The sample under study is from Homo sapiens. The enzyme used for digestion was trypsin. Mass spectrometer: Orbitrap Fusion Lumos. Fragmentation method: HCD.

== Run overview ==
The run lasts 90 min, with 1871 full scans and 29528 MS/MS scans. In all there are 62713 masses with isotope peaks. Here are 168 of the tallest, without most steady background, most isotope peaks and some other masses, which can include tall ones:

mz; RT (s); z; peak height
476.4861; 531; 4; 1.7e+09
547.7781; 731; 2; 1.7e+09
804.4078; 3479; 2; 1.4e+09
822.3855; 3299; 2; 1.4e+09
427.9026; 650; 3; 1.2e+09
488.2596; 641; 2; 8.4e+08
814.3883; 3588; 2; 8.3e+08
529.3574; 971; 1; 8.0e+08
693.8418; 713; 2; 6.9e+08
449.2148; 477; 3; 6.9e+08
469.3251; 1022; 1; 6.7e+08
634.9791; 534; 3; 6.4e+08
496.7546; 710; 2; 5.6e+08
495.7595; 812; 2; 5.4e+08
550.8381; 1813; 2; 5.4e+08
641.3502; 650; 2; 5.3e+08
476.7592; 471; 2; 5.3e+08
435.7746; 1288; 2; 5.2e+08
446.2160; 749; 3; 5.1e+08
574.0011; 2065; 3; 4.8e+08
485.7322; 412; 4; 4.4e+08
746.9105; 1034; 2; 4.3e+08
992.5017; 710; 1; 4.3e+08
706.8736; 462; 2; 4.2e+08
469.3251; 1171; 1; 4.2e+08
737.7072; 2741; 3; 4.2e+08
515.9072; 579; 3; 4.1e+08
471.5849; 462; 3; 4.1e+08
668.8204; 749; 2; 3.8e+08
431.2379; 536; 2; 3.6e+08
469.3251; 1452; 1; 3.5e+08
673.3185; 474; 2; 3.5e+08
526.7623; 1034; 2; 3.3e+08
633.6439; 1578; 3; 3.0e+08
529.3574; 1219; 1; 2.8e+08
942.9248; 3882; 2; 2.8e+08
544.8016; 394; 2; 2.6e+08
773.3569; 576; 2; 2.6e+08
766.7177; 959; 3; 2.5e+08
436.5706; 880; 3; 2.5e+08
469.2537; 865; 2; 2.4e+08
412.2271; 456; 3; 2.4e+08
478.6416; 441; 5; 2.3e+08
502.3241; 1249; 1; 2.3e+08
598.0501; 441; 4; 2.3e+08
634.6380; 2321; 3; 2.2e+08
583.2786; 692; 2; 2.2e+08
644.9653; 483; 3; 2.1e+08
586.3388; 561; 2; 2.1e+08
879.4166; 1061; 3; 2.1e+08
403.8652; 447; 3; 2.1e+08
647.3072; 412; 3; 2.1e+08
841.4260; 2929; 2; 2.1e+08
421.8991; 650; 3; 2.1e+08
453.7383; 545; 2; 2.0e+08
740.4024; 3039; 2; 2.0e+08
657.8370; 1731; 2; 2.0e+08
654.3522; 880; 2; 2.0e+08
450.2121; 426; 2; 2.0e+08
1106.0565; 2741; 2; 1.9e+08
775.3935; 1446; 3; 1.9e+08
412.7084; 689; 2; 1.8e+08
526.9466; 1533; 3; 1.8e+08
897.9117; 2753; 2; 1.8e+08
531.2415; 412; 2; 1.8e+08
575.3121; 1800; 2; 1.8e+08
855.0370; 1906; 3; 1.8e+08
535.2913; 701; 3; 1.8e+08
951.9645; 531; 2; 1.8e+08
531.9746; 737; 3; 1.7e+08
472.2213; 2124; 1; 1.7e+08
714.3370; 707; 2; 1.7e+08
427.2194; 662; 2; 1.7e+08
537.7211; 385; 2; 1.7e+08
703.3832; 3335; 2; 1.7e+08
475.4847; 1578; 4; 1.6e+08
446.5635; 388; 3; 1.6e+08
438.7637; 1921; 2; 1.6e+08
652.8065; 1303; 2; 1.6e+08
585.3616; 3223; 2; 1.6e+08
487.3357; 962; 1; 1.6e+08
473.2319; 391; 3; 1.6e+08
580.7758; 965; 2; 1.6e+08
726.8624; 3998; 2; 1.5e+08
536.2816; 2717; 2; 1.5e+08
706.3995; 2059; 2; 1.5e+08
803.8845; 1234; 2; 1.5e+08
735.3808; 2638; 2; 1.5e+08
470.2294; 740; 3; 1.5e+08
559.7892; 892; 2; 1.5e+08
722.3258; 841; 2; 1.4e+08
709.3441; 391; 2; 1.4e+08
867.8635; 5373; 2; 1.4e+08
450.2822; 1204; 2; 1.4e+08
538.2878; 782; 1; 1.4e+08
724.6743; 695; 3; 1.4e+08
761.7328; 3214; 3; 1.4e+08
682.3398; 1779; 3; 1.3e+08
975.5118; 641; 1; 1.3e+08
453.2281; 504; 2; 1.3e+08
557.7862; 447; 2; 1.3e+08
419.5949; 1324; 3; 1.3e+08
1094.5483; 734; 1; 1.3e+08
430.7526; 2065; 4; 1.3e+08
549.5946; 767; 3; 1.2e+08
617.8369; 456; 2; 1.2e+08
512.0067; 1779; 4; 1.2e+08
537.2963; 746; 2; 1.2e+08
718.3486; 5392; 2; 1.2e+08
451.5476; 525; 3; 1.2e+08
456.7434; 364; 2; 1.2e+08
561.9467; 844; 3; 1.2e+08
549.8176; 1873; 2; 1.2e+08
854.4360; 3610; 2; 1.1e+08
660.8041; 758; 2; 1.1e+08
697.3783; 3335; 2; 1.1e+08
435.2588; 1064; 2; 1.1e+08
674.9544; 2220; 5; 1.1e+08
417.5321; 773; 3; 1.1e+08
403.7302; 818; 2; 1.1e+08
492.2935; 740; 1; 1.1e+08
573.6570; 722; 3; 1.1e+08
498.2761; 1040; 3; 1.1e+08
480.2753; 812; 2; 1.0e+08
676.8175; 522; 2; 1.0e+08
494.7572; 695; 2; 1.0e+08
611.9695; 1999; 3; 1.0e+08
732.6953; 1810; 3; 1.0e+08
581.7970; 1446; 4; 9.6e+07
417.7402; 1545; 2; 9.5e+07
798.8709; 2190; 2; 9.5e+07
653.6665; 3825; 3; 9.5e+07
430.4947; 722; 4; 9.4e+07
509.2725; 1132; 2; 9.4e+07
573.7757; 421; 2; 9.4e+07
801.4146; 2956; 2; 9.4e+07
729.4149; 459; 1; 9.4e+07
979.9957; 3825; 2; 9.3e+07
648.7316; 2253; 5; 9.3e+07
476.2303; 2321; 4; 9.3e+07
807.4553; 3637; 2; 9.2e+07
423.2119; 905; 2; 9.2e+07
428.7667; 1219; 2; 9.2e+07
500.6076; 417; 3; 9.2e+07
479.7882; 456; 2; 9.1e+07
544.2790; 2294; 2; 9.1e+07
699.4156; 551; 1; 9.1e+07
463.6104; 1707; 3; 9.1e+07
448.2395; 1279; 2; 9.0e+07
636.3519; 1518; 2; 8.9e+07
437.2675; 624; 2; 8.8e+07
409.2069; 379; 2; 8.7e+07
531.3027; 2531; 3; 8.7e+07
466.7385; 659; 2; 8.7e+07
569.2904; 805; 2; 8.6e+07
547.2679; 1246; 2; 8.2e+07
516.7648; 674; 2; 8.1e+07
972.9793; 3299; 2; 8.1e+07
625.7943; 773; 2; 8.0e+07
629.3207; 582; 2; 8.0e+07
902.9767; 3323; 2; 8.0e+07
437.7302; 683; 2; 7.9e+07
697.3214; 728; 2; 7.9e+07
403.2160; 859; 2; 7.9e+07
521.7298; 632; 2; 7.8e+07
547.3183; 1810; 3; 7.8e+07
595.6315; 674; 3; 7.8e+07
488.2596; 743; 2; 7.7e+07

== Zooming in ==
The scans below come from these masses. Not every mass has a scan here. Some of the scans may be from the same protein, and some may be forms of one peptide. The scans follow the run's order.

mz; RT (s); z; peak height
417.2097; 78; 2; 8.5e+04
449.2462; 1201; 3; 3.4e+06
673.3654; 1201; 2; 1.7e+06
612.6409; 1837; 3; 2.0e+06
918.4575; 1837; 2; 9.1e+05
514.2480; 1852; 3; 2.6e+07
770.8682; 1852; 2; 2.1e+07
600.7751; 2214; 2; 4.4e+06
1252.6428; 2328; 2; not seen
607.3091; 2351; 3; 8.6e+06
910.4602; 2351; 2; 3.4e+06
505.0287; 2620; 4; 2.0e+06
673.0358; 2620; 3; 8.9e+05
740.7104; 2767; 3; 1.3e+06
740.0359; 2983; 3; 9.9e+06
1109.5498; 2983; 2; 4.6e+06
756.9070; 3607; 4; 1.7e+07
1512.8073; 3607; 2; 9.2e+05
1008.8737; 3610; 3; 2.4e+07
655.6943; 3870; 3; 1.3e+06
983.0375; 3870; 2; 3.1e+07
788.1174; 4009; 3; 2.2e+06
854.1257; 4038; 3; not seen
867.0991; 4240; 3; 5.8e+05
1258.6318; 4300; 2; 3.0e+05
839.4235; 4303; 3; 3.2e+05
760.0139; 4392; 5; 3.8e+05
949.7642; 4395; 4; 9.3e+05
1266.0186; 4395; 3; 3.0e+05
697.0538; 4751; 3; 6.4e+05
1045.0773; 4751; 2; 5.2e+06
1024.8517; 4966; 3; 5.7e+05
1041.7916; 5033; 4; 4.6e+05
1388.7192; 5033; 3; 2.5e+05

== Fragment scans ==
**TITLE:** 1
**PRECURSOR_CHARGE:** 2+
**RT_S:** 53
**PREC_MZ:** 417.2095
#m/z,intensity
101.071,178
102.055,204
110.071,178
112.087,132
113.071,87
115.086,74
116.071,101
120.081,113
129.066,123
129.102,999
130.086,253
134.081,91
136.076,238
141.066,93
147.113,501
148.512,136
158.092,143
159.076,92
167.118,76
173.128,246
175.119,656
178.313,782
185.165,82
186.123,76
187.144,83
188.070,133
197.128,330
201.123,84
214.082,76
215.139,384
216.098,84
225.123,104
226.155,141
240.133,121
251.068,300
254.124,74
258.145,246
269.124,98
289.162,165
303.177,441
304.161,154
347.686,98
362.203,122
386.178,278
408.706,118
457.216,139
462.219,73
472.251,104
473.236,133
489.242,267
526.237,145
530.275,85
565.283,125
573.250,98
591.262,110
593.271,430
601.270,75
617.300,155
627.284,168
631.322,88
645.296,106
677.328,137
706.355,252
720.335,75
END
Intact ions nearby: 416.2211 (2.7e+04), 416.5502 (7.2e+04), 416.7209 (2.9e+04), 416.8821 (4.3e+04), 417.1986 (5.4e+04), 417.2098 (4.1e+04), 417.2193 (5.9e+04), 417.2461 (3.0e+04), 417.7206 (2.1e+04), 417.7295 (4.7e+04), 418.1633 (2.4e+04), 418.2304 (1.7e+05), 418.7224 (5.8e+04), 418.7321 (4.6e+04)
What each peak is:
147.113: y_1
362.203: y_4
216.098: b_2
129.102: y_1-H2O
130.086: y_1-NH3
201.123: y_2-NH3
258.145: y_3-NH3
472.251: y_6-H2O
473.236: y_6-NH3
269.124: b_3-H2O
ID: TNAGAGSGAK (0.75); or QLEEEGK selected as M+1 (0.10)
Another sequence also explains some of the peaks.
From: Armadillo repeat-containing X-linked protein 1 (ARMCX1, Q9P291), if the peptide is right

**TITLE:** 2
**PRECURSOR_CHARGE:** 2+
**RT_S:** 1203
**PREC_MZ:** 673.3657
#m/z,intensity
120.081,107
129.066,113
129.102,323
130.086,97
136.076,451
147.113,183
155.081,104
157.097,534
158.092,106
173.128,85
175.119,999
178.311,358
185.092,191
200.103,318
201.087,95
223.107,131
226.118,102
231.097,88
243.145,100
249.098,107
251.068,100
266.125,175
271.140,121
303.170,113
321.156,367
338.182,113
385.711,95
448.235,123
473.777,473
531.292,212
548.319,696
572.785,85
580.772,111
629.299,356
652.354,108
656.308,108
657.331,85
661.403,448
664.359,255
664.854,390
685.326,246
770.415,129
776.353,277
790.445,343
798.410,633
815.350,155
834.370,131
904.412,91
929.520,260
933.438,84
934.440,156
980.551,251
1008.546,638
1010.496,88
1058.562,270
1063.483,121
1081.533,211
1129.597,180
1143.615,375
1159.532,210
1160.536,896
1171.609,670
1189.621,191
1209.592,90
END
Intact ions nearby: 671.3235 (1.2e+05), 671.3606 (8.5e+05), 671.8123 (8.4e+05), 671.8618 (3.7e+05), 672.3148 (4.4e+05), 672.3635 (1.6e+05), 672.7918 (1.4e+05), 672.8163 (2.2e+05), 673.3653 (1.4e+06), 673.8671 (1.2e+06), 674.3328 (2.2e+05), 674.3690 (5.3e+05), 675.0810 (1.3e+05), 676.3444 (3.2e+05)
What each peak is:
175.119: y_1
338.182: y_2
548.319: y_4
661.403: y_5
790.445: y_6
473.777: y_7++
129.066: b_2
200.103: b_3
271.140: b_4
685.326: b_7
798.410: b_8
448.235: b_9++
1008.546: b_10
1171.609: b_11
158.092: y_1-NH3
321.156: y_2-NH3
531.292: y_4-NH3
929.520: y_7-NH3
1058.562: y_8-NH3
1129.597: y_9-NH3
243.145: a_4
657.331: a_7
770.415: a_8
980.551: a_10
1143.615: a_11
664.359: precursor-H2O++
664.854: precursor-NH3++
201.087: internal-AE
136.076: immonium Y
ID: AGAAERELPLYR (0.99)
From: Gamma-enolase (ENO2, P09104)

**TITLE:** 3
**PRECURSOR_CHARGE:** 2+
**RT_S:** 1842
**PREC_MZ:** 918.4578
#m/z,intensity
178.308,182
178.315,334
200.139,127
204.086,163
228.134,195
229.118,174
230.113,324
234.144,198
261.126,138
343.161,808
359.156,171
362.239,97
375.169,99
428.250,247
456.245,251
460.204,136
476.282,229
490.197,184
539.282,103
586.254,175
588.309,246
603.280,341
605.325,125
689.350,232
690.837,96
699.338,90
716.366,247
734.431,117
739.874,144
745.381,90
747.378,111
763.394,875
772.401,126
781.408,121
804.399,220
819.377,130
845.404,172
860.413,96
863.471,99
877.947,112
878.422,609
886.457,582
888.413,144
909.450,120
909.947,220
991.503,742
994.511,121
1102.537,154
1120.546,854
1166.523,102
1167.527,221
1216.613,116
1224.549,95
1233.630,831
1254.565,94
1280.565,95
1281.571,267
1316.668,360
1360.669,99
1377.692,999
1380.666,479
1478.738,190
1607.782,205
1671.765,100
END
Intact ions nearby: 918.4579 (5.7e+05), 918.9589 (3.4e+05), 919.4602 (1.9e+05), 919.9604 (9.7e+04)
What each peak is:
234.144: y_2
362.239: y_3
476.282: y_4
605.325: y_5
763.394: y_7
878.422: y_8
991.503: y_9
1120.546: y_10
1233.630: y_11
1380.666: y_12
690.837: y_12++
747.378: y_13++
1607.782: y_14
804.399: y_14++
229.118: b_2
343.161: b_3
456.245: b_4
603.280: b_5
716.366: b_6
845.404: b_7
689.350: y_6-NH3
745.381: y_7-H2O
860.413: y_8-H2O
1102.537: y_10-H2O
1216.613: y_11-NH3
1316.668: y_12-CH4SO
772.401: y_14-CH4SO++
539.282: b_5-CH4SO
586.254: b_5-NH3
699.338: b_6-NH3
781.408: b_7-CH4SO
428.250: a_4
886.457: precursor-CH4SO++
909.450: precursor-H2O++
909.947: precursor-NH3++
200.139: internal-NL-CO
228.134: internal-NL
261.126: internal-LM[Oxidation]
375.169: internal-NLM[Oxidation]
490.197: internal-DNLM[Oxidation]
ID: LDNLM[Oxidation]LELDGTENKSK (0.99)
From: Gamma-enolase (ENO2, P09104)

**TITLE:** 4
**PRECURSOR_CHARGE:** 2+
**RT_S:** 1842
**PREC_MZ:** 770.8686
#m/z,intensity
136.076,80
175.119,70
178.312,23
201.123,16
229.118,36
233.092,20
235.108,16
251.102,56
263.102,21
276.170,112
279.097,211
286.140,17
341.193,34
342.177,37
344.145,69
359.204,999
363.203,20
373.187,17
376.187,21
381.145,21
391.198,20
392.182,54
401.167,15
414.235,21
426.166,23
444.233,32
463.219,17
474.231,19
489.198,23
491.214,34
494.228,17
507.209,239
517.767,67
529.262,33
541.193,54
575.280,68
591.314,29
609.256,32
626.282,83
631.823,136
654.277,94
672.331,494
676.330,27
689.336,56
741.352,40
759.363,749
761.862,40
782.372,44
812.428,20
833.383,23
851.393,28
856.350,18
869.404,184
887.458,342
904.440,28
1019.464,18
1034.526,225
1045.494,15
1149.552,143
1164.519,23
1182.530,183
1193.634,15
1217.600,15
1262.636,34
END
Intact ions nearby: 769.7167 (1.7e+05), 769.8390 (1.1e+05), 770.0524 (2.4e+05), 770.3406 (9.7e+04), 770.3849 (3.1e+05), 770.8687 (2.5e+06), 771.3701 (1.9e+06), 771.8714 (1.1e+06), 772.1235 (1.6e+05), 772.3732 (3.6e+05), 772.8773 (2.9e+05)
What each peak is:
175.119: y_1
359.204: y_3
474.231: y_4
575.280: y_5
672.331: y_6
759.363: y_7
887.458: y_8
444.233: y_8++
1034.526: y_9
517.767: y_9++
1149.552: y_10
1262.636: y_11
631.823: y_11++
689.336: y_12++
279.097: b_2
392.182: b_3
507.209: b_4
654.277: b_5
782.372: b_6
869.404: b_7
1182.530: b_10
341.193: y_3-H2O
342.177: y_3-NH3
741.352: y_7-H2O
489.198: b_4-H2O
851.393: b_7-H2O
1164.519: b_10-H2O
251.102: a_2
626.282: a_5
761.862: precursor-H2O++
201.123: internal-DL-CO
229.118: internal-DL
235.108: internal-DF-CO
263.102: internal-DF
276.170: internal-FK
286.140: internal-SPT
344.145: internal-DLD
363.203: internal-FKS
376.187: internal-LDF
391.198: internal-DFK
401.167: internal-SPTD
414.235: internal-KSPT
491.214: internal-DLDF
136.076: immonium Y
ID: YDLDFKSPTDPSR (0.99)
From: Gamma-enolase (ENO2, P09104)

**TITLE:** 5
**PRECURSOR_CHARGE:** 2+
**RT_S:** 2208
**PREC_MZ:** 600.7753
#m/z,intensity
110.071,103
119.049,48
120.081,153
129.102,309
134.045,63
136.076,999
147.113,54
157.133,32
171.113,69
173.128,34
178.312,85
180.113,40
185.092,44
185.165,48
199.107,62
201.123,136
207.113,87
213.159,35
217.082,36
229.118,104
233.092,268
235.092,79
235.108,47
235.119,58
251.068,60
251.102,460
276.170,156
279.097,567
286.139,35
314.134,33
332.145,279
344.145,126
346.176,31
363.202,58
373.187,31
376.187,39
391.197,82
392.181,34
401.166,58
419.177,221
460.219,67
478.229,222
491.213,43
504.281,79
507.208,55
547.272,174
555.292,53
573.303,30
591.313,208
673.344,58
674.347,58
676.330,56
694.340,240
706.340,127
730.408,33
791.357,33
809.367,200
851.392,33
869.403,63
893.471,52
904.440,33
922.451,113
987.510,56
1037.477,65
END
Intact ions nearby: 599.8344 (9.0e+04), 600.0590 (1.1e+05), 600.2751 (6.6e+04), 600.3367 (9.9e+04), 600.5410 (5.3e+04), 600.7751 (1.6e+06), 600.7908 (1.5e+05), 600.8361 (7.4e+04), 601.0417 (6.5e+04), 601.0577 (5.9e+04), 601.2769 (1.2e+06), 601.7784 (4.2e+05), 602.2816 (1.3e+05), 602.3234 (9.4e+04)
Against scan 4, the neutral mass is about 340.19 Da lighter. The peaks in common include scan 4's b_2, b_3, b_4 and b_7. Moved by the same mass: that scan's y_4 to 134.045 (y_1 here), y_5 to 235.092 (y_2 here), y_6 to 332.145 (y_3 here), y_7 to 419.177 (y_4 here), y_8 to 547.272 (y_5 here).
What each peak is:
134.045: y_1
235.092: y_2
332.145: y_3
419.177: y_4
547.272: y_5
694.340: y_6
809.367: y_7
922.451: y_8
1037.477: y_9
279.097: b_2
392.181: b_3
507.208: b_4
869.403: b_7
217.082: y_2-H2O
314.134: y_3-H2O
401.166: y_4-H2O
676.330: y_6-H2O
791.357: y_7-H2O
904.440: y_8-H2O
851.392: b_7-H2O
251.102: a_2
171.113: internal-PT-CO
185.092: internal-SP
199.107: internal-PT
201.123: internal-DL-CO
229.118: internal-DL
276.170: internal-FK
286.139: internal-SPT
344.145: internal-DLD
363.202: internal-FKS
376.187: internal-LDF
391.197: internal-DFK
478.229: internal-DFKS
491.213: internal-DLDF
504.281: internal-LDFK
120.081: immonium F
136.076: immonium Y
ID: YDLDFKSPTD (0.99)
From: Gamma-enolase (ENO2, P09104)

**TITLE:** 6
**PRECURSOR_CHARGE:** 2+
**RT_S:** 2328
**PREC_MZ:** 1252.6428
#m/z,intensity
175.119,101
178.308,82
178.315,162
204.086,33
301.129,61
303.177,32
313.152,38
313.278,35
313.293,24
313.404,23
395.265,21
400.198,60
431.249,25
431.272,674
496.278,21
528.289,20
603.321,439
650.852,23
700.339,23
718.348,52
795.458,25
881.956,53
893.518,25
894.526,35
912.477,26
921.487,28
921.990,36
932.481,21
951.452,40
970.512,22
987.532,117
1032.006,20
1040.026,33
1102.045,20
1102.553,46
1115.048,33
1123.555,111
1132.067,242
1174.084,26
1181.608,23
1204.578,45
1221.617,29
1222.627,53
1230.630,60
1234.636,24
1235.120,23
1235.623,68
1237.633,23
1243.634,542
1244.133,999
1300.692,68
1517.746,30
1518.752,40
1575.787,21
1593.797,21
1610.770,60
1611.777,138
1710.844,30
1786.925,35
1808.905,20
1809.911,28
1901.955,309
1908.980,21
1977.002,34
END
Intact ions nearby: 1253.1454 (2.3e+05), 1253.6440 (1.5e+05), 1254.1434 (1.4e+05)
What each peak is:
175.119: y_1
303.177: y_2
431.272: y_3
603.321: y_5
718.348: y_6
987.532: y_8
1300.692: y_11
881.956: y_15++
932.481: y_16++
1040.026: y_19++
1132.067: y_21++
1181.608: y_22++
912.477: b_11
1204.578: b_13
1517.746: b_16
1786.925: b_18
1901.955: b_19
528.289: y_4-H2O
700.339: y_6-H2O
970.512: y_8-NH3
1575.787: y_13-NH3
1123.555: y_21-NH3++
1243.634: precursor-H2O++
1244.133: precursor-NH3++
313.152: internal-PSGA
1518.752: b_16 iso1
ID: AAVPSGASTGIYEALELRDGDKQR (0.99)
From: Gamma-enolase (ENO2, P09104)

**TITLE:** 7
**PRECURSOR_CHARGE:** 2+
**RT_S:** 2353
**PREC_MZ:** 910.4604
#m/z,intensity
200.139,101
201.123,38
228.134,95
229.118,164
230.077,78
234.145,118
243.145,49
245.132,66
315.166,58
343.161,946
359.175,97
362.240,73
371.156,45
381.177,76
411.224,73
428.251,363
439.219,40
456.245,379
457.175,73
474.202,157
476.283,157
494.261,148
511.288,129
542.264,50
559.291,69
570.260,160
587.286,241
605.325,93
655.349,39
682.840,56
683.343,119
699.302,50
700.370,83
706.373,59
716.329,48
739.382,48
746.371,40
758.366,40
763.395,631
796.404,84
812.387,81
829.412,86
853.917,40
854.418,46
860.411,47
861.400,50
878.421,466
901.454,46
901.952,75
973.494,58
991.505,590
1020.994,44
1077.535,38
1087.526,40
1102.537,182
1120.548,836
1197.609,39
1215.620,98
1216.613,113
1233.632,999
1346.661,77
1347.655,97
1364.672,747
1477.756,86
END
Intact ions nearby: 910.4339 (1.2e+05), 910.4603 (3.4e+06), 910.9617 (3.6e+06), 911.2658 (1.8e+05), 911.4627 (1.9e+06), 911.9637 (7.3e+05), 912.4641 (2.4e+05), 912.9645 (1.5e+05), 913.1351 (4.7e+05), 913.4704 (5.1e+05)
Against scan 3, this peptide measures about 15.99 Da lighter. The peaks in common include scan 3's y_3, y_4, y_5, y_7, y_8, y_9, y_10 and y_11. Moved by the same mass, divided by the ion's charge: that scan's b_5 to 587.286, b_6 to 700.370, b_7 to 829.412, y_12 to 1364.672, y_12++ to 682.840.
What each peak is:
234.145: y_2
362.240: y_3
476.283: y_4
605.325: y_5
706.373: y_6
763.395: y_7
878.421: y_8
991.505: y_9
1120.548: y_10
1233.632: y_11
1364.672: y_12
682.840: y_12++
1477.756: y_13
739.382: y_13++
796.404: y_14++
853.917: y_15++
229.118: b_2
343.161: b_3
456.245: b_4
587.286: b_5
700.370: b_6
829.412: b_7
746.371: y_7-NH3
860.411: y_8-H2O
861.400: y_8-NH3
973.494: y_9-H2O
1102.537: y_10-H2O
1215.620: y_11-H2O
1216.613: y_11-NH3
1346.661: y_12-H2O
1347.655: y_12-NH3
439.219: b_4-NH3
570.260: b_5-NH3
683.343: b_6-NH3
812.387: b_7-NH3
201.123: a_2
315.166: a_3
428.251: a_4
559.291: a_5
901.454: precursor-H2O++
901.952: precursor-NH3++
200.139: internal-NL-CO
228.134: internal-NL
230.077: internal-DN
243.145: internal-NK
245.132: internal-LM
359.175: internal-NLM
474.202: internal-DNLM
854.418: y_15++ iso1
ID: LDNLMLELDGTENKSK (0.99)
From: Gamma-enolase (ENO2, P09104)

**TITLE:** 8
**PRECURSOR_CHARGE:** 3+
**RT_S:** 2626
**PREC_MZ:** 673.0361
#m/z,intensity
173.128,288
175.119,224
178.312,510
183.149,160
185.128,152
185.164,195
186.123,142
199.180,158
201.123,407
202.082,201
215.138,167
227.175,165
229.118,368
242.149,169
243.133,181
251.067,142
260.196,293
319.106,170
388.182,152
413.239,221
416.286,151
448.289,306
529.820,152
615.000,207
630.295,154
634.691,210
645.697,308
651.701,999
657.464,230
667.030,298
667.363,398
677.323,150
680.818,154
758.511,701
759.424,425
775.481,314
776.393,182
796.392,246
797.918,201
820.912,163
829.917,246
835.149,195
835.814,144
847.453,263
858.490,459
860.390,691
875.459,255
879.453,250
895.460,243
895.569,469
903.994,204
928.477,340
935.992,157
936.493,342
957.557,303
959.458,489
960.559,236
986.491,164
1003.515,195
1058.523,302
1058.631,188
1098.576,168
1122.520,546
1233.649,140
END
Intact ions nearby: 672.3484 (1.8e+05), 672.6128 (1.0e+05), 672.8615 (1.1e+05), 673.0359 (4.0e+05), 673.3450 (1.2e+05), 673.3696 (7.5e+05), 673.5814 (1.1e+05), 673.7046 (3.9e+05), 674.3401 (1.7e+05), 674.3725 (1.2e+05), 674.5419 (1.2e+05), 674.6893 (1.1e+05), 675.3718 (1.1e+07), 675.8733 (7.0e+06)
What each peak is:
260.196: y_2
416.286: y_4
657.464: y_6
758.511: y_7
895.569: y_8
448.289: y_8++
1058.631: y_9
529.820: y_9++
634.691: y_17+++
860.390: b_8
959.458: b_9
1122.520: b_10
630.295: b_11++
680.818: b_12++
829.917: b_15++
879.453: b_16++
935.992: b_17++
796.392: b_8-CH4SO
895.460: b_9-CH4SO
1058.523: b_10-CH4SO
820.912: b_15-H2O++
651.701: precursor-CH4SO+++
667.030: precursor-H2O+++
667.363: precursor-NH3+++
242.149: internal-LGA
936.493: b_17++ iso1
ID: DAM[Oxidation]RLGAEVYHTLKGVIK (0.99)
From: Gamma-enolase (ENO2, P09104)

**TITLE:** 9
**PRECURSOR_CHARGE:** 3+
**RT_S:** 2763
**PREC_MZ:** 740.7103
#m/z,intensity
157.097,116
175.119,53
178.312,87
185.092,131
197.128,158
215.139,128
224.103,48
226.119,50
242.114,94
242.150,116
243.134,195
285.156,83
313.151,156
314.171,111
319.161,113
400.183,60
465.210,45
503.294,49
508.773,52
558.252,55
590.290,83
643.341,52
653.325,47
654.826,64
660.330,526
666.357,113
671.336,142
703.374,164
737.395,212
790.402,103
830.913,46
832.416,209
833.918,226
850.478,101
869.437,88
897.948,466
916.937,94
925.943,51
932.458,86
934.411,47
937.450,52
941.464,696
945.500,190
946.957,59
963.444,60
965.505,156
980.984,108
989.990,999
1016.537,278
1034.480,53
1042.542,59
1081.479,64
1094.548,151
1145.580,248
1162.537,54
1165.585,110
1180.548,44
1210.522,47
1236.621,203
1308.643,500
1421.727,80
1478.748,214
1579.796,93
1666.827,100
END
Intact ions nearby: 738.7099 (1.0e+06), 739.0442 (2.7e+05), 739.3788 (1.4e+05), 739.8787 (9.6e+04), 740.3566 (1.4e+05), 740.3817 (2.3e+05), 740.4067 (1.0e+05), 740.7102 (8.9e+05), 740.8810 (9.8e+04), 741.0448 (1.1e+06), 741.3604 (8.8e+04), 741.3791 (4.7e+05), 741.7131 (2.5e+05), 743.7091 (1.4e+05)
Compared with scan 6, the neutral mass is about 284.16 Da lighter. Moved by the same mass, divided by the ion's charge: that scan's y_5 to 319.161 (y_3 here), y_8 to 703.374 (y_6 here), y_11 to 1016.537 (y_9 here), y_16++ to 790.402 (y_14++ here), y_19++ to 897.948 (y_17++ here).
What each peak is:
319.161: y_3
590.290: y_5
703.374: y_6
832.416: y_7
945.500: y_8
1016.537: y_9
508.773: y_9++
1145.580: y_10
1308.643: y_11
654.826: y_11++
1421.727: y_12
1478.748: y_13
1579.796: y_14
790.402: y_14++
1666.827: y_15
833.918: y_15++
869.437: y_16++
897.948: y_17++
941.464: y_18++
989.990: y_19++
660.330: y_19+++
242.150: b_3
932.458: y_18-H2O++
980.984: y_19-H2O++
157.097: internal-PS-CO
185.092: internal-PS
197.128: internal-VP
215.139: internal-LE-CO
224.103: internal-PSG-H2O
242.114: internal-PSG
243.134: internal-LE
313.151: internal-PSGA
314.171: internal-EAL
400.183: internal-PSGAS
ID: AAVPSGASTGIYEALELRDGDK (0.99)
From: Gamma-enolase (ENO2, P09104) (or a close relative)

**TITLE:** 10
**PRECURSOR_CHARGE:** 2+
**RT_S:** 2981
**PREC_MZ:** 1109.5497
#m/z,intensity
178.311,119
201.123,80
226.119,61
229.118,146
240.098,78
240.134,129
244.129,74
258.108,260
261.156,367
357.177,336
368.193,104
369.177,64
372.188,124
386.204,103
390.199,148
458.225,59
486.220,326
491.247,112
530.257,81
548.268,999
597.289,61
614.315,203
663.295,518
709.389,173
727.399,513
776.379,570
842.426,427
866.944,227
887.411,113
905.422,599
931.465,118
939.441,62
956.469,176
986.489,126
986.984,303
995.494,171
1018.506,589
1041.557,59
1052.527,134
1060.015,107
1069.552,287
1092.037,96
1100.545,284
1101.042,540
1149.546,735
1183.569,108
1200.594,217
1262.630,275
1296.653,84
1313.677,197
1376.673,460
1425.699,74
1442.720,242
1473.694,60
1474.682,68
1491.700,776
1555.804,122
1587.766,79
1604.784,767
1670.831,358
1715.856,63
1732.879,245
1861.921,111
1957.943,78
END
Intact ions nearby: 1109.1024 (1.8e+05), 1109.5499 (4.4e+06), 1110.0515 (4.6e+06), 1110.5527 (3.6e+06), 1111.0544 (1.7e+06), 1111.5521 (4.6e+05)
What each peak is:
261.156: y_2
390.199: y_3
491.247: y_4
548.268: y_5
663.295: y_6
776.379: y_7
905.422: y_8
1018.506: y_9
1149.546: y_10
1262.630: y_11
1376.673: y_12
1491.700: y_13
1604.784: y_14
1732.879: y_15
866.944: y_15++
1861.921: y_16
931.465: y_16++
995.494: y_17++
1060.015: y_18++
229.118: b_2
357.177: b_3
486.220: b_4
614.315: b_5
727.399: b_6
842.426: b_7
956.469: b_8
1069.552: b_9
1200.594: b_10
1313.677: b_11
1442.720: b_12
1555.804: b_13
1670.831: b_14
1957.943: b_17
244.129: y_2-NH3
372.188: y_3-H2O
530.257: y_5-H2O
887.411: y_8-H2O
1473.694: y_13-H2O
1474.682: y_13-NH3
1587.766: y_14-NH3
1715.856: y_15-NH3
986.489: y_17-H2O++
986.984: y_17-NH3++
597.289: b_5-NH3
709.389: b_6-H2O
939.441: b_8-NH3
1052.527: b_9-NH3
1183.569: b_10-NH3
1296.653: b_11-NH3
1425.699: b_12-NH3
201.123: a_2
458.225: a_4
1041.557: a_9
1100.545: precursor-H2O++
1101.042: precursor-NH3++
240.098: internal-EQ-H2O
258.108: internal-EQ
368.193: internal-QEK-H2O
386.204: internal-QEK
ID: VEQEKLDNLMLELDGTENK (0.99)
From: Gamma-enolase (ENO2, P09104)

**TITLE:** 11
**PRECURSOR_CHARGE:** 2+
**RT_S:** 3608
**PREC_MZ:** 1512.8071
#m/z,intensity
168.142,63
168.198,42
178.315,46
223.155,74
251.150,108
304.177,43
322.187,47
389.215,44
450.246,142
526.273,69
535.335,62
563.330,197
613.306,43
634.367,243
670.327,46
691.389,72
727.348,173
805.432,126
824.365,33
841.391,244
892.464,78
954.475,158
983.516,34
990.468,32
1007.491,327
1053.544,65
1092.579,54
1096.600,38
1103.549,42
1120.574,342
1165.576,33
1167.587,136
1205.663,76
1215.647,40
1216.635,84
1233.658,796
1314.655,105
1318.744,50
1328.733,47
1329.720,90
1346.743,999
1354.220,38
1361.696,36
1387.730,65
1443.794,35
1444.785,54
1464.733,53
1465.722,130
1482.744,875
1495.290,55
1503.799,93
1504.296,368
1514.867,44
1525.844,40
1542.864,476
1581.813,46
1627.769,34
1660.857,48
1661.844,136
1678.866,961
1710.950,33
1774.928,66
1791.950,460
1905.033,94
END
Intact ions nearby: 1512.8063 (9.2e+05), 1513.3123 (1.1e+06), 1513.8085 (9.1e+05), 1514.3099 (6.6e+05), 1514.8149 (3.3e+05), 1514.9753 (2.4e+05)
What each peak is:
389.215: y_4
526.273: y_5
613.306: y_6
670.327: y_7
727.348: y_8
841.391: y_9
954.475: y_10
1053.544: y_11
1167.587: y_12
1314.655: y_13
1482.744: y_15
1581.813: y_16
1678.866: y_17
1791.950: y_18
1905.033: y_19
1387.730: y_28++
251.150: b_2
322.187: b_3
450.246: b_4
563.330: b_5
634.367: b_6
691.389: b_7
805.432: b_8
892.464: b_9
1007.491: b_10
1120.574: b_11
1233.658: b_12
1346.743: b_13
1443.794: b_14
1542.864: b_15
1710.950: b_17
1354.220: b_27++
824.365: y_9-NH3
1464.733: y_15-H2O
1465.722: y_15-NH3
1660.857: y_17-H2O
1661.844: y_17-NH3
1774.928: y_18-NH3
304.177: b_3-H2O
990.468: b_10-NH3
1103.549: b_11-NH3
1215.647: b_12-H2O
1216.635: b_12-NH3
1328.733: b_13-H2O
1329.720: b_13-NH3
1525.844: b_15-NH3
223.155: a_2
535.335: a_5
1092.579: a_11
1205.663: a_12
1318.744: a_13
1514.867: a_15
1503.799: precursor-H2O++
1504.296: precursor-NH3++
1444.785: b_14 iso1
ID: HIAQLAGNSDLILPVPAFNVINGGSHAGNK (0.99)
From: Gamma-enolase (ENO2, P09104)

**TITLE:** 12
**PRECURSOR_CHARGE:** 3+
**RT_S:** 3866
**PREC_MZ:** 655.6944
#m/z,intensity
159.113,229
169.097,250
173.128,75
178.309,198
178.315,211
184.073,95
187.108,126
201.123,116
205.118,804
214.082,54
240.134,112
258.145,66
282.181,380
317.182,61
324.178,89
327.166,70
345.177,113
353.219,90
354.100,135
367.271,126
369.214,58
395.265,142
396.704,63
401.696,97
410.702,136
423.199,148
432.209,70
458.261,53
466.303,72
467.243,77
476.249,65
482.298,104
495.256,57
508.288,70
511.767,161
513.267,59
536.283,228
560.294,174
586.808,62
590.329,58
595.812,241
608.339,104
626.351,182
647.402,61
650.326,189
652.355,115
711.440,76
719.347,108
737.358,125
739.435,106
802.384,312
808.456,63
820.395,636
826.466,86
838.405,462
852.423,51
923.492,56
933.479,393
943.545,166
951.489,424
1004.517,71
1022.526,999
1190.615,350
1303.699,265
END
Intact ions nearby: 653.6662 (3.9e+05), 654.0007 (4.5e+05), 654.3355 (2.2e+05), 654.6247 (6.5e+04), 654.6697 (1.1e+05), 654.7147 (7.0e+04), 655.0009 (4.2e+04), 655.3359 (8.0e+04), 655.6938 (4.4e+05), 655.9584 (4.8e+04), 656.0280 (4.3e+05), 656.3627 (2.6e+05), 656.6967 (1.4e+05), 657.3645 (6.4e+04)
What each peak is:
205.118: y_2
943.545: y_10
423.199: b_4
536.283: b_5
650.326: b_6
737.358: b_7
838.405: b_8
951.489: b_9
476.249: b_9++
1022.526: b_10
511.767: b_10++
560.294: b_11++
1190.615: b_12
595.812: b_12++
1303.699: b_13
652.355: b_13++
187.108: y_2-H2O
719.347: b_7-H2O
820.395: b_8-H2O
410.702: b_8-H2O++
933.479: b_9-H2O
467.243: b_9-H2O++
1004.517: b_10-H2O
586.808: b_12-H2O++
258.145: a_3
508.288: a_5
923.492: a_9
169.097: internal-AP
173.128: internal-IS-CO
201.123: internal-IS
240.134: internal-APA
282.181: internal-IAP
345.177: internal-ISSG
353.219: internal-IAPA
395.265: internal-PALI
482.298: internal-PALIS
ID: AVDHINSTIAPALISSGLSV (0.99)
From: Gamma-enolase (ENO2, P09104)

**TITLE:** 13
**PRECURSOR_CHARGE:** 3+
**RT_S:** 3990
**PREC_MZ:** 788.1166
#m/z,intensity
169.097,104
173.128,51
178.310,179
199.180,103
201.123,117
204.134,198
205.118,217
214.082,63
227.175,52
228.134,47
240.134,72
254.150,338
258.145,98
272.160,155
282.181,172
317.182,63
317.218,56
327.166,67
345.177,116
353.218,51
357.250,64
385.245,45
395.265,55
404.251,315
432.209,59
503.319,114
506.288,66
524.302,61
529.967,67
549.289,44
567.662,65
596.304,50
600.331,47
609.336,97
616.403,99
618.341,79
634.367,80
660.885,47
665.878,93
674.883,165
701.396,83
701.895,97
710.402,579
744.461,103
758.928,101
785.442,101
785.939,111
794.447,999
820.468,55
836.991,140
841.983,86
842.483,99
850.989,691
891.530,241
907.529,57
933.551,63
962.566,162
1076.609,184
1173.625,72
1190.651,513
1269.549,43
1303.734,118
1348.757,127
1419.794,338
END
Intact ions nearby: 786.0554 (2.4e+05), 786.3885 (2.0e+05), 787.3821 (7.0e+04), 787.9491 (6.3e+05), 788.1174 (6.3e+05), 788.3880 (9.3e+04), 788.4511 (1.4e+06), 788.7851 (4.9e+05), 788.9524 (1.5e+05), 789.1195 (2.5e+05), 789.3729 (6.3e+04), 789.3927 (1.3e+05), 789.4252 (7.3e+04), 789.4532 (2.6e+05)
Compared with scan 12, the neutral mass is about 397.27 Da heavier. Recurring here: scan 12's y_2. Shifted by that mass, divided by the ion's charge: scan 12's b_4 to 820.468 (b_8 here), b_5 to 933.551 (b_9 here), b_9 to 1348.757 (b_13 here), b_9++ to 674.883 (b_13++ here), b_10 to 1419.794 (b_14 here).
What each peak is:
205.118: y_2
549.289: y_6
820.468: b_8
933.551: b_9
524.302: b_10++
618.341: b_12++
1348.757: b_13
674.883: b_13++
1419.794: b_14
710.402: b_14++
758.928: b_15++
794.447: b_16++
850.989: b_17++
907.529: b_18++
609.336: b_12-H2O++
665.878: b_13-H2O++
701.396: b_14-H2O++
701.895: b_14-NH3++
785.442: b_16-H2O++
785.939: b_16-NH3++
841.983: b_17-H2O++
842.483: b_17-NH3++
169.097: internal-AP
173.128: internal-IS-CO
199.180: internal-LI-CO
201.123: internal-IS
227.175: internal-LI
228.134: internal-IN
240.134: internal-APA
258.145: internal-SGL
282.181: internal-IAP
345.177: internal-ISSG
353.218: internal-IAPA
385.245: internal-ALIS
395.265: internal-PALI
ID: GVLKAVDHINSTIAPALISSGLSV (0.90)
From: Gamma-enolase (ENO2, P09104)

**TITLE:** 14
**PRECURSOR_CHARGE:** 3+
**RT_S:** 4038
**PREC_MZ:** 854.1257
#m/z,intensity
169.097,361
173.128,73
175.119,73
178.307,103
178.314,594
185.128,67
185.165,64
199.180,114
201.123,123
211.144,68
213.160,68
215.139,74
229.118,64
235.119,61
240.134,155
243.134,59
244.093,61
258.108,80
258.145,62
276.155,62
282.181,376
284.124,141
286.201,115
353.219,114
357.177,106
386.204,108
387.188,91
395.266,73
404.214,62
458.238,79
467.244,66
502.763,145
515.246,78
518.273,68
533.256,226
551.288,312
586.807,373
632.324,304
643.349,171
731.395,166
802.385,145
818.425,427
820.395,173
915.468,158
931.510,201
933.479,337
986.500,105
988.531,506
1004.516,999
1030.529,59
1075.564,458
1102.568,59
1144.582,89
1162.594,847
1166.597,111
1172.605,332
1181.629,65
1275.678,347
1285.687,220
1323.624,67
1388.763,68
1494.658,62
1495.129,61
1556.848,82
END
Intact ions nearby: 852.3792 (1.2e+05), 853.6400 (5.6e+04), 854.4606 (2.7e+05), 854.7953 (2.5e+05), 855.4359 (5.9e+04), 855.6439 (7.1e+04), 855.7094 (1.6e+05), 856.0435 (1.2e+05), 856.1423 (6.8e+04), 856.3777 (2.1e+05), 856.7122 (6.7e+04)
What each peak is:
276.155: y_2
404.214: y_3
533.256: y_4
731.395: y_6
818.425: y_7
931.510: y_8
988.531: y_9
1075.564: y_10
1162.594: y_11
1275.678: y_12
1388.763: y_13
1556.848: y_15
518.273: b_5
820.395: b_8
933.479: b_9
467.244: b_9++
1004.516: b_10
502.763: b_10++
551.288: b_11++
1172.605: b_12
586.807: b_12++
1285.687: b_13
643.349: b_13++
258.145: y_2-H2O
386.204: y_3-H2O
387.188: y_3-NH3
515.246: y_4-H2O
1144.582: y_11-H2O
802.385: b_8-H2O
915.468: b_9-H2O
458.238: b_9-H2O++
986.500: b_10-H2O
240.134: a_3
169.097: internal-AP
173.128: internal-IS-CO
185.128: internal-IA
201.123: internal-IS
215.139: internal-TI
229.118: internal-VE
258.108: internal-EQ
282.181: internal-IAP
353.219: internal-IAPA
357.177: internal-VEQ
395.266: internal-PALI
ID: AVD[Dehydrated]HINSTIAPALISSGLSVVEQEK (0.75)
From: Gamma-enolase (ENO2, P09104), if the peptide is right

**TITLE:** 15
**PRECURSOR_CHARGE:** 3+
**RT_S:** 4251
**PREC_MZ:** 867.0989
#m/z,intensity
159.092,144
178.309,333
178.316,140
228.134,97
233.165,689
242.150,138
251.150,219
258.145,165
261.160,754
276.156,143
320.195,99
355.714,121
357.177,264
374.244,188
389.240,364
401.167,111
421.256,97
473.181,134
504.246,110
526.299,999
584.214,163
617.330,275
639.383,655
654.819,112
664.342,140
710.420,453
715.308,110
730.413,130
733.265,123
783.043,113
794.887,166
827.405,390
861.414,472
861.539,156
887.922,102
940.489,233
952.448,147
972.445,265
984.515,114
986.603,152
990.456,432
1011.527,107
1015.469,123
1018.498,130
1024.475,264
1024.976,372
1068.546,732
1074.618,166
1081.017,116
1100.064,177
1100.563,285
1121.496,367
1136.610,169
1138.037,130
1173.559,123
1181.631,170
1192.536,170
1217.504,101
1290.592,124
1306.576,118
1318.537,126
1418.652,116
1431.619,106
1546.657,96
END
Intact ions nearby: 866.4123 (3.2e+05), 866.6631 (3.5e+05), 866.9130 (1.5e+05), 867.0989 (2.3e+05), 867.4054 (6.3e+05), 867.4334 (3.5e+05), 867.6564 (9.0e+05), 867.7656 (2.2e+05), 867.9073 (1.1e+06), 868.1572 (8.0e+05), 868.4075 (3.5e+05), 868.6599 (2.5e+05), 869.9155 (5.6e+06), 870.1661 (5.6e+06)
What each peak is:
421.256: y_3
664.342: y_5
827.405: y_6
940.489: y_7
1011.527: y_8
1068.546: y_9
1181.631: y_10
1100.064: y_19++
401.167: b_4
1290.592: b_12
1418.652: b_13
794.887: b_15++
1081.017: b_20-H2O++
258.145: a_3
242.150: internal-LGA
357.177: internal-DQL
1100.563: y_19++ iso1
ID: SPTDPSRYITGDQLGALYQDFVR (0.90)
From: Gamma-enolase (ENO2, P09104)

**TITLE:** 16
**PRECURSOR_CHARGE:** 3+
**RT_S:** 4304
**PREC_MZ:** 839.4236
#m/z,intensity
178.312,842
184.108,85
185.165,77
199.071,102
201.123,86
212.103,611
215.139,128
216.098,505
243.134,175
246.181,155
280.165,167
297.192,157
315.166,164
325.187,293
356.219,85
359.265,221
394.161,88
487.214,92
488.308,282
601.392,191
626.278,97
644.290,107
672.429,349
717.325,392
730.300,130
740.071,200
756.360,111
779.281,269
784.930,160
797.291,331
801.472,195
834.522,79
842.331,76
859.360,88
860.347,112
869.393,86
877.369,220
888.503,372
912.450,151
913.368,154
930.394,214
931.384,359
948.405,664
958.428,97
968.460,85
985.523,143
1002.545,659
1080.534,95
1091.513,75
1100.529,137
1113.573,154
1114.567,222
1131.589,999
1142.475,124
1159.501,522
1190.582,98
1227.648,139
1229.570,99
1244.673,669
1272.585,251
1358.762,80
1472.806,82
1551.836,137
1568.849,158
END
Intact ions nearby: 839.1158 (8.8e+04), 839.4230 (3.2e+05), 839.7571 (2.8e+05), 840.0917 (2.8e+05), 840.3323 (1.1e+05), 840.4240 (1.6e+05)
What each peak is:
246.181: y_2
359.265: y_3
488.308: y_4
601.392: y_5
672.429: y_6
801.472: y_7
888.503: y_8
1002.545: y_9
1131.589: y_10
1244.673: y_11
1568.849: y_14
784.930: y_14++
216.098: b_2
315.166: b_3
487.214: b_5
730.300: b_8
877.369: b_9
948.405: b_10
1159.501: b_12
1272.585: b_13
985.523: y_9-NH3
1113.573: y_10-H2O
1114.567: y_10-NH3
1227.648: y_11-NH3
1551.836: y_14-NH3
199.071: b_2-NH3
859.360: b_9-H2O
860.347: b_9-NH3
930.394: b_10-H2O
931.384: b_10-NH3
1142.475: b_12-NH3
184.108: internal-PN-CO
212.103: internal-PN
215.139: internal-LE-CO
243.134: internal-LE
325.187: internal-PNI
356.219: internal-ILE
ID: TNVGDEGGFAPNILENSEALELVK (0.99)
From: Gamma-enolase (ENO2, P09104)

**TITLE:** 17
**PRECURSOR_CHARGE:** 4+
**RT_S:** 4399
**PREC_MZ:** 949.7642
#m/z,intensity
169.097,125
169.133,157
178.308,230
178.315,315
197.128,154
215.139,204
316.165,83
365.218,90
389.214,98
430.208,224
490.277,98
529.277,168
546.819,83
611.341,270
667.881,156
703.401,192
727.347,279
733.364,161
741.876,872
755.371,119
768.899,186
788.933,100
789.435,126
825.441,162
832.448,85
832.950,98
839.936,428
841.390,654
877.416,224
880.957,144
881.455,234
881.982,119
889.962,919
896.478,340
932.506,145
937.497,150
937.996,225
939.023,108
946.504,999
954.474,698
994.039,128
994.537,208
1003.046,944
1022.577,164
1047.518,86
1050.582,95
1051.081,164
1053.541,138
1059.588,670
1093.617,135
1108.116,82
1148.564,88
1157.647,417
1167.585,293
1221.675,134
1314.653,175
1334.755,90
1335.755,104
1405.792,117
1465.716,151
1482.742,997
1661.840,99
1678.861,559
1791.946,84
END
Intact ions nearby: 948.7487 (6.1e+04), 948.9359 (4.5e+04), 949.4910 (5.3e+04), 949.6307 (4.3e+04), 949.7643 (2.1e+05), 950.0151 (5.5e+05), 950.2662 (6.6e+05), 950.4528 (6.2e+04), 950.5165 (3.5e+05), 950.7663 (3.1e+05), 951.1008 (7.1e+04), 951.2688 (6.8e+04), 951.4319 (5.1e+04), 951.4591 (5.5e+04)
Against scan 11, this peptide measures about 771.43 Da heavier. The peaks in common include that scan's y_9, y_10, y_11, y_12, y_13, y_15, y_17 and y_18. Shifted by that mass: that scan's b_2 to 1022.577 (b_8 here), b_3 to 1093.617 (b_9 here), b_4 to 1221.675 (b_10 here), b_5 to 1334.755 (b_11 here), b_6 to 1405.792 (b_12 here).
What each peak is:
389.214: y_4
727.347: y_8
841.390: y_9
954.474: y_10
1053.541: y_11
1167.585: y_12
1314.653: y_13
1482.742: y_15
741.876: y_15++
1678.861: y_17
839.936: y_17++
1791.946: y_18
896.478: y_18++
1022.577: b_8
1093.617: b_9
1221.675: b_10
611.341: b_10++
1334.755: b_11
667.881: b_11++
1405.792: b_12
703.401: b_12++
788.933: b_14++
832.448: b_15++
889.962: b_16++
946.504: b_17++
1003.046: b_18++
1059.588: b_19++
1108.116: b_20++
1157.647: b_21++
1465.716: y_15-NH3
733.364: y_15-NH3++
1661.840: y_17-NH3
880.957: b_16-H2O++
881.455: b_16-NH3++
937.497: b_17-H2O++
937.996: b_17-NH3++
994.039: b_18-H2O++
994.537: b_18-NH3++
1050.582: b_19-H2O++
1051.081: b_19-NH3++
215.139: a_2
169.097: internal-PA
169.133: internal-PV-CO
197.128: internal-PV
316.165: internal-PAF
365.218: internal-PVPA
430.208: internal-PAFN
529.277: internal-PAFNV
789.435: b_14++ iso1
832.950: b_15++ iso1
1335.755: b_11 iso1
ID: ELPLYRHIAQLAGNSDLILPVPAFNVINGGSHAGNK (0.99)
From: Gamma-enolase (ENO2, P09104)

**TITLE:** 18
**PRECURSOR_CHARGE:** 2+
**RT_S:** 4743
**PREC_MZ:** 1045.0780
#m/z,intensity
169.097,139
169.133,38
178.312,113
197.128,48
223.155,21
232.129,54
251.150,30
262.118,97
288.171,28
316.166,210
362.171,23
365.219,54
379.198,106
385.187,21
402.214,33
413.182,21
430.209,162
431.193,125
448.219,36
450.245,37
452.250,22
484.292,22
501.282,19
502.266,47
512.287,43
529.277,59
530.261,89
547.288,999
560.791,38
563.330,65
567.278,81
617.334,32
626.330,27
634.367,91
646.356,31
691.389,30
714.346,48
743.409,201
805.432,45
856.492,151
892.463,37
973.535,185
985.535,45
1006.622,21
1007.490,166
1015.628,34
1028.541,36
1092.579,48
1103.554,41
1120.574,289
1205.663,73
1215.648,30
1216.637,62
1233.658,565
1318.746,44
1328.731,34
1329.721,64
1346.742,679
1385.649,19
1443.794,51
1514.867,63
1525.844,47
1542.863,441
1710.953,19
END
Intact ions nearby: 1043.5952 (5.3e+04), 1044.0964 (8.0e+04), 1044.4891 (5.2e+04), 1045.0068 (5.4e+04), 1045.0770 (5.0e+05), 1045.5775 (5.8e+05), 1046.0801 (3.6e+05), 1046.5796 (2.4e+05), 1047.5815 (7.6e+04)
Compared with scan 11, this peptide measures about 935.46 Da lighter. Shared peaks include that scan's b_9, b_10, b_11, b_12, b_13, b_14, b_15 and b_17. Moved by the same mass: that scan's y_12 to 232.129 (y_2 here), y_13 to 379.198 (y_3 here), y_15 to 547.288 (y_5 here), y_16 to 646.356 (y_6 here), y_17 to 743.409 (y_7 here).
What each peak is:
232.129: y_2
379.198: y_3
547.288: y_5
646.356: y_6
743.409: y_7
856.492: y_8
251.150: b_2
450.245: b_4
563.330: b_5
634.367: b_6
691.389: b_7
805.432: b_8
892.463: b_9
1007.490: b_10
1120.574: b_11
560.791: b_11++
1233.658: b_12
617.334: b_12++
1346.742: b_13
1443.794: b_14
1542.863: b_15
1710.953: b_17
362.171: y_3-NH3
530.261: y_5-NH3
1103.554: b_11-NH3
1215.648: b_12-H2O
1216.637: b_12-NH3
1328.731: b_13-H2O
1329.721: b_13-NH3
1525.844: b_15-NH3
223.155: a_2
1092.579: a_11
1205.663: a_12
1318.746: a_13
1514.867: a_15
169.097: internal-PA
169.133: internal-PV-CO
197.128: internal-PV
262.118: internal-FN
316.166: internal-PAF
365.219: internal-PVPA
430.209: internal-PAFN
512.287: internal-PVPAF
626.330: internal-PVPAFN
ID: HIAQLAGNSDLILPVPAFNV (0.99)
From: Gamma-enolase (ENO2, P09104)

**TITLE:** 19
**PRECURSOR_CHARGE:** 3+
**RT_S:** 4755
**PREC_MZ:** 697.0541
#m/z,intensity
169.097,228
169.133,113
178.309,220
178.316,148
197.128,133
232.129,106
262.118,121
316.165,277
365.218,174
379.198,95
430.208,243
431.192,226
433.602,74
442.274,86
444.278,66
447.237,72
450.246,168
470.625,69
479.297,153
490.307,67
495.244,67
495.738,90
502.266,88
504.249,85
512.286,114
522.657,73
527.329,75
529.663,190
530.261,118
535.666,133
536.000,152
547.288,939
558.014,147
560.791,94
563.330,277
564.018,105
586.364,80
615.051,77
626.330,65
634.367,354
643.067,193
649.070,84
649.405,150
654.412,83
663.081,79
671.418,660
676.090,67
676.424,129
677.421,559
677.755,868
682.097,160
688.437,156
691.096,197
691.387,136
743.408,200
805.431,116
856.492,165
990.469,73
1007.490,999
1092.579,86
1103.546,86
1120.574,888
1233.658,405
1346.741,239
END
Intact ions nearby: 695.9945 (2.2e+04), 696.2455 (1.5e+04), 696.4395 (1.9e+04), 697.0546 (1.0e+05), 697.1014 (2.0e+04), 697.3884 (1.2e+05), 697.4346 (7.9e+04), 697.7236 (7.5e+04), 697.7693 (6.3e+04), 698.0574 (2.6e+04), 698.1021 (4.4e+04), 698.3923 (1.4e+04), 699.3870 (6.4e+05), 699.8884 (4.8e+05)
The same neutral mass as scan 18, in a different charge state and at about the same time. The peaks in common include that scan's b_11++, b_12, b_13, y_2, y_3, y_5, y_7 and y_8.
What each peak is:
232.129: y_2
379.198: y_3
547.288: y_5
743.408: y_7
856.492: y_8
450.246: b_4
563.330: b_5
634.367: b_6
691.387: b_7
805.431: b_8
1007.490: b_10
504.249: b_10++
1120.574: b_11
560.791: b_11++
1233.658: b_12
1346.741: b_13
530.261: y_5-NH3
990.469: b_10-NH3
495.244: b_10-H2O++
495.738: b_10-NH3++
1103.546: b_11-NH3
1092.579: a_11
169.097: internal-PA
169.133: internal-PV-CO
197.128: internal-PV
262.118: internal-FN
316.165: internal-PAF
365.218: internal-PVPA
430.208: internal-PAFN
512.286: internal-PVPAF
626.330: internal-PVPAFN
ID: HIAQLAGNSDLILPVPAFNV (0.99)
From: Gamma-enolase (ENO2, P09104)

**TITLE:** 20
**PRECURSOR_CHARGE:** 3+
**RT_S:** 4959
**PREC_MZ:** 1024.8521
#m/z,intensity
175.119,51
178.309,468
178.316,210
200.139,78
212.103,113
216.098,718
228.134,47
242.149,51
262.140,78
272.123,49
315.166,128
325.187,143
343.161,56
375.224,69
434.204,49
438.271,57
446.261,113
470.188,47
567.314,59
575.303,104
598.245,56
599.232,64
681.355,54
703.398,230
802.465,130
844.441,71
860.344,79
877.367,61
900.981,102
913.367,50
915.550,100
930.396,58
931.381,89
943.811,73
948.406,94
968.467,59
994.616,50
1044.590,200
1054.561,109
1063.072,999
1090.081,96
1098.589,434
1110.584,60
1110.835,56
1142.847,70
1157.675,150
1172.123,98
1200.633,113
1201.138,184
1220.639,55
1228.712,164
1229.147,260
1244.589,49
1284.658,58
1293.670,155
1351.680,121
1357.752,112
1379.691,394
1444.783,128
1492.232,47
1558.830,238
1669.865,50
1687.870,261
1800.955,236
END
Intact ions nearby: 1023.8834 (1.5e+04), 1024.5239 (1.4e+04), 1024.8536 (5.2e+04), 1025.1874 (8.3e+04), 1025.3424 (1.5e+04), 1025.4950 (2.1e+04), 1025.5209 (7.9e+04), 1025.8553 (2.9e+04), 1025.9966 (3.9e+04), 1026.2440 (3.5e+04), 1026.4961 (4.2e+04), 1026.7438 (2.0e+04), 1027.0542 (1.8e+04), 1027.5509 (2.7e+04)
Against scan 16, this peptide measures about 556.29 Da heavier. Shared peaks include scan 16's b_2, b_3, b_9 and b_10. Moved by the same mass: scan 16's y_2 to 802.465 (y_7 here), y_3 to 915.550 (y_8 here), y_4 to 1044.590 (y_9 here), y_5 to 1157.675 (y_10 here), y_6 to 1228.712 (y_11 here).
What each peak is:
262.140: y_2
375.224: y_3
446.261: y_4
575.303: y_5
703.398: y_6
802.465: y_7
915.550: y_8
1044.590: y_9
1157.675: y_10
1228.712: y_11
1357.752: y_12
1444.783: y_13
1558.830: y_14
1687.870: y_15
844.441: y_15++
1800.955: y_16
900.981: y_16++
1063.072: y_19++
1098.589: y_20++
1172.123: y_21++
1200.633: y_22++
1229.147: y_23++
1293.670: y_24++
1379.691: y_26++
216.098: b_2
315.166: b_3
877.367: b_9
948.406: b_10
1669.865: y_15-H2O
1054.561: y_19-NH3++
1090.081: y_20-NH3++
1220.639: y_23-NH3++
1284.658: y_24-H2O++
470.188: b_5-NH3
598.245: b_6-H2O
599.232: b_6-NH3
860.344: b_9-NH3
930.396: b_10-H2O
931.381: b_10-NH3
200.139: internal-NI-CO
212.103: internal-PN
228.134: internal-NI
272.123: internal-VGD
325.187: internal-PNI
438.271: internal-PNIL
567.314: internal-PNILE
681.355: internal-PNILEN
1201.138: y_22++ iso1
ID: TNVGDEGGFAPNILENSEALELVKEAIDK (0.99)
From: Gamma-enolase (ENO2, P09104)

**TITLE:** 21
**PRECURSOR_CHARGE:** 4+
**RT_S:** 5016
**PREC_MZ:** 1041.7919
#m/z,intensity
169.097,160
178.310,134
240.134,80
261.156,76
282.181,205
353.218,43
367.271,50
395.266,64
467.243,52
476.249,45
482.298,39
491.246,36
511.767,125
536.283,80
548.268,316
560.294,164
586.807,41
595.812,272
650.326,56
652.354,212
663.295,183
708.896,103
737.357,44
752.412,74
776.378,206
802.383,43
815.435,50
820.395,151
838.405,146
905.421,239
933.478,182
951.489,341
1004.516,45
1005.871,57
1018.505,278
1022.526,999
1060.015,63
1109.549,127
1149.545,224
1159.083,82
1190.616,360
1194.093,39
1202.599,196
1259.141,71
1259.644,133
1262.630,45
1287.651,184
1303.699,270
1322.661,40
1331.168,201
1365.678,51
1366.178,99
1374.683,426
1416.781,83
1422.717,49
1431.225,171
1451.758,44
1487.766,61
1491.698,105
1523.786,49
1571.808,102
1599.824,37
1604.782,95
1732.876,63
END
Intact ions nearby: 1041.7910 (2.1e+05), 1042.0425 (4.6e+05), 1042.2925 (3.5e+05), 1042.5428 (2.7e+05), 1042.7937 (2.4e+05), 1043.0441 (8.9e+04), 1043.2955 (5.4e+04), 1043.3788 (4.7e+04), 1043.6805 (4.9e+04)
Against scan 10, the neutral mass is about 1946.05 Da heavier. The peaks in common include that scan's y_8, y_9, y_10, y_11, y_13, y_14, y_15 and y_18++.
What each peak is:
261.156: y_2
491.246: y_4
548.268: y_5
663.295: y_6
776.378: y_7
905.421: y_8
1018.505: y_9
1149.545: y_10
1262.630: y_11
1491.698: y_13
1604.782: y_14
1732.876: y_15
1060.015: y_18++
1109.549: y_19++
1159.083: y_20++
1202.599: y_21++
1259.141: y_22++
1287.651: y_23++
1331.168: y_24++
1374.683: y_25++
1431.225: y_26++
1487.766: y_27++
1571.808: y_29++
536.283: b_5
650.326: b_6
737.357: b_7
838.405: b_8
951.489: b_9
476.249: b_9++
1022.526: b_10
511.767: b_10++
560.294: b_11++
1190.616: b_12
595.812: b_12++
1303.699: b_13
652.354: b_13++
1416.781: b_14
708.896: b_14++
752.412: b_15++
1451.758: b_28++
1005.871: b_29+++
1194.093: y_21-NH3++
1322.661: y_24-NH3++
1365.678: y_25-H2O++
1366.178: y_25-NH3++
1422.717: y_26-NH3++
820.395: b_8-H2O
933.478: b_9-H2O
467.243: b_9-H2O++
1004.516: b_10-H2O
586.807: b_12-H2O++
815.435: b_17-H2O++
169.097: internal-AP
240.134: internal-APA
282.181: internal-IAP
353.218: internal-IAPA
395.266: internal-PALI
482.298: internal-PALIS
1259.644: y_22++ iso1
ID: AVDHINSTIAPALISSGLSVVEQEKLDNLMLELDGTENK (0.99)
From: Gamma-enolase (ENO2, P09104)

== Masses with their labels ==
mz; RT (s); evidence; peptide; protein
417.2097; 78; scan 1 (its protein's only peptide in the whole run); TNAGAGSGAK (uncertain); ARMCX1, if the peptide is right (rests on one peptide)
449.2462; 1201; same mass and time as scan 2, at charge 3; AGAAERELPLYR; ENO2
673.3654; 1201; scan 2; AGAAERELPLYR; ENO2
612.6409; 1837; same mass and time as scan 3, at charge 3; LDNLM[Oxidation]LELDGTENKSK; ENO2
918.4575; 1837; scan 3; LDNLM[Oxidation]LELDGTENKSK; ENO2
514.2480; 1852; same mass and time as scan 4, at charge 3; YDLDFKSPTDPSR; ENO2
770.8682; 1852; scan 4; YDLDFKSPTDPSR; ENO2
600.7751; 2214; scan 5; YDLDFKSPTD; ENO2
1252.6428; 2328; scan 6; AAVPSGASTGIYEALELRDGDKQR; ENO2
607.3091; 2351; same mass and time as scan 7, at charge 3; LDNLMLELDGTENKSK; ENO2
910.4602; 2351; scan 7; LDNLMLELDGTENKSK; ENO2
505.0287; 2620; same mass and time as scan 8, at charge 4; DAM[Oxidation]RLGAEVYHTLKGVIK; ENO2
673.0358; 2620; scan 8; DAM[Oxidation]RLGAEVYHTLKGVIK; ENO2
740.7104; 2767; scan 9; AAVPSGASTGIYEALELRDGDK; ENO2 (or a close relative)
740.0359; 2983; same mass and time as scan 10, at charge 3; VEQEKLDNLMLELDGTENK; ENO2
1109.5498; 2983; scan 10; VEQEKLDNLMLELDGTENK; ENO2
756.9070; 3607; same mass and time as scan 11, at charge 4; HIAQLAGNSDLILPVPAFNVINGGSHAGNK; ENO2
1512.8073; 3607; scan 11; HIAQLAGNSDLILPVPAFNVINGGSHAGNK; ENO2
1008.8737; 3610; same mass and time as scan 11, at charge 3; HIAQLAGNSDLILPVPAFNVINGGSHAGNK; ENO2
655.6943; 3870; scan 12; AVDHINSTIAPALISSGLSV; ENO2
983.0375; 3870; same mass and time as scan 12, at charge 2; AVDHINSTIAPALISSGLSV; ENO2
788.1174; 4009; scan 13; GVLKAVDHINSTIAPALISSGLSV; ENO2
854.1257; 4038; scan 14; AVD[Dehydrated]HINSTIAPALISSGLSVVEQEK (uncertain); ENO2, if the peptide is right
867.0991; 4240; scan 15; SPTDPSRYITGDQLGALYQDFVR; ENO2
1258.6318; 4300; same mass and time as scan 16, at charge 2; TNVGDEGGFAPNILENSEALELVK; ENO2
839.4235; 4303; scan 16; TNVGDEGGFAPNILENSEALELVK; ENO2
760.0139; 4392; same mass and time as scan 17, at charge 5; ELPLYRHIAQLAGNSDLILPVPAFNVINGGSHAGNK; ENO2
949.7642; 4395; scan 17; ELPLYRHIAQLAGNSDLILPVPAFNVINGGSHAGNK; ENO2
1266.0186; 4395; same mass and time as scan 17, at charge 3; ELPLYRHIAQLAGNSDLILPVPAFNVINGGSHAGNK; ENO2
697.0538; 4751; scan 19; HIAQLAGNSDLILPVPAFNV; ENO2
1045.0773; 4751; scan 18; HIAQLAGNSDLILPVPAFNV; ENO2
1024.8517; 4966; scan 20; TNVGDEGGFAPNILENSEALELVKEAIDK; ENO2
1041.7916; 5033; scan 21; AVDHINSTIAPALISSGLSVVEQEKLDNLMLELDGTENK; ENO2
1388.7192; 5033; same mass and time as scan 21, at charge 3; AVDHINSTIAPALISSGLSVVEQEKLDNLMLELDGTENK; ENO2

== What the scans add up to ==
- Scans 2, 3, 4, 5, 6, 7, 8, 9, 10, 11, 12, 13, 15, 16, 17, 18, 19, 20 and 21: 17 peptides of Gamma-enolase (ENO2, P09104). These scans cover residues 33-56, 61-105, 121-162, 180-197, 205-233 and 257-285 of its 434 residues. 1 of the peptides could also come from a close relative. Scan 14 may belong here too.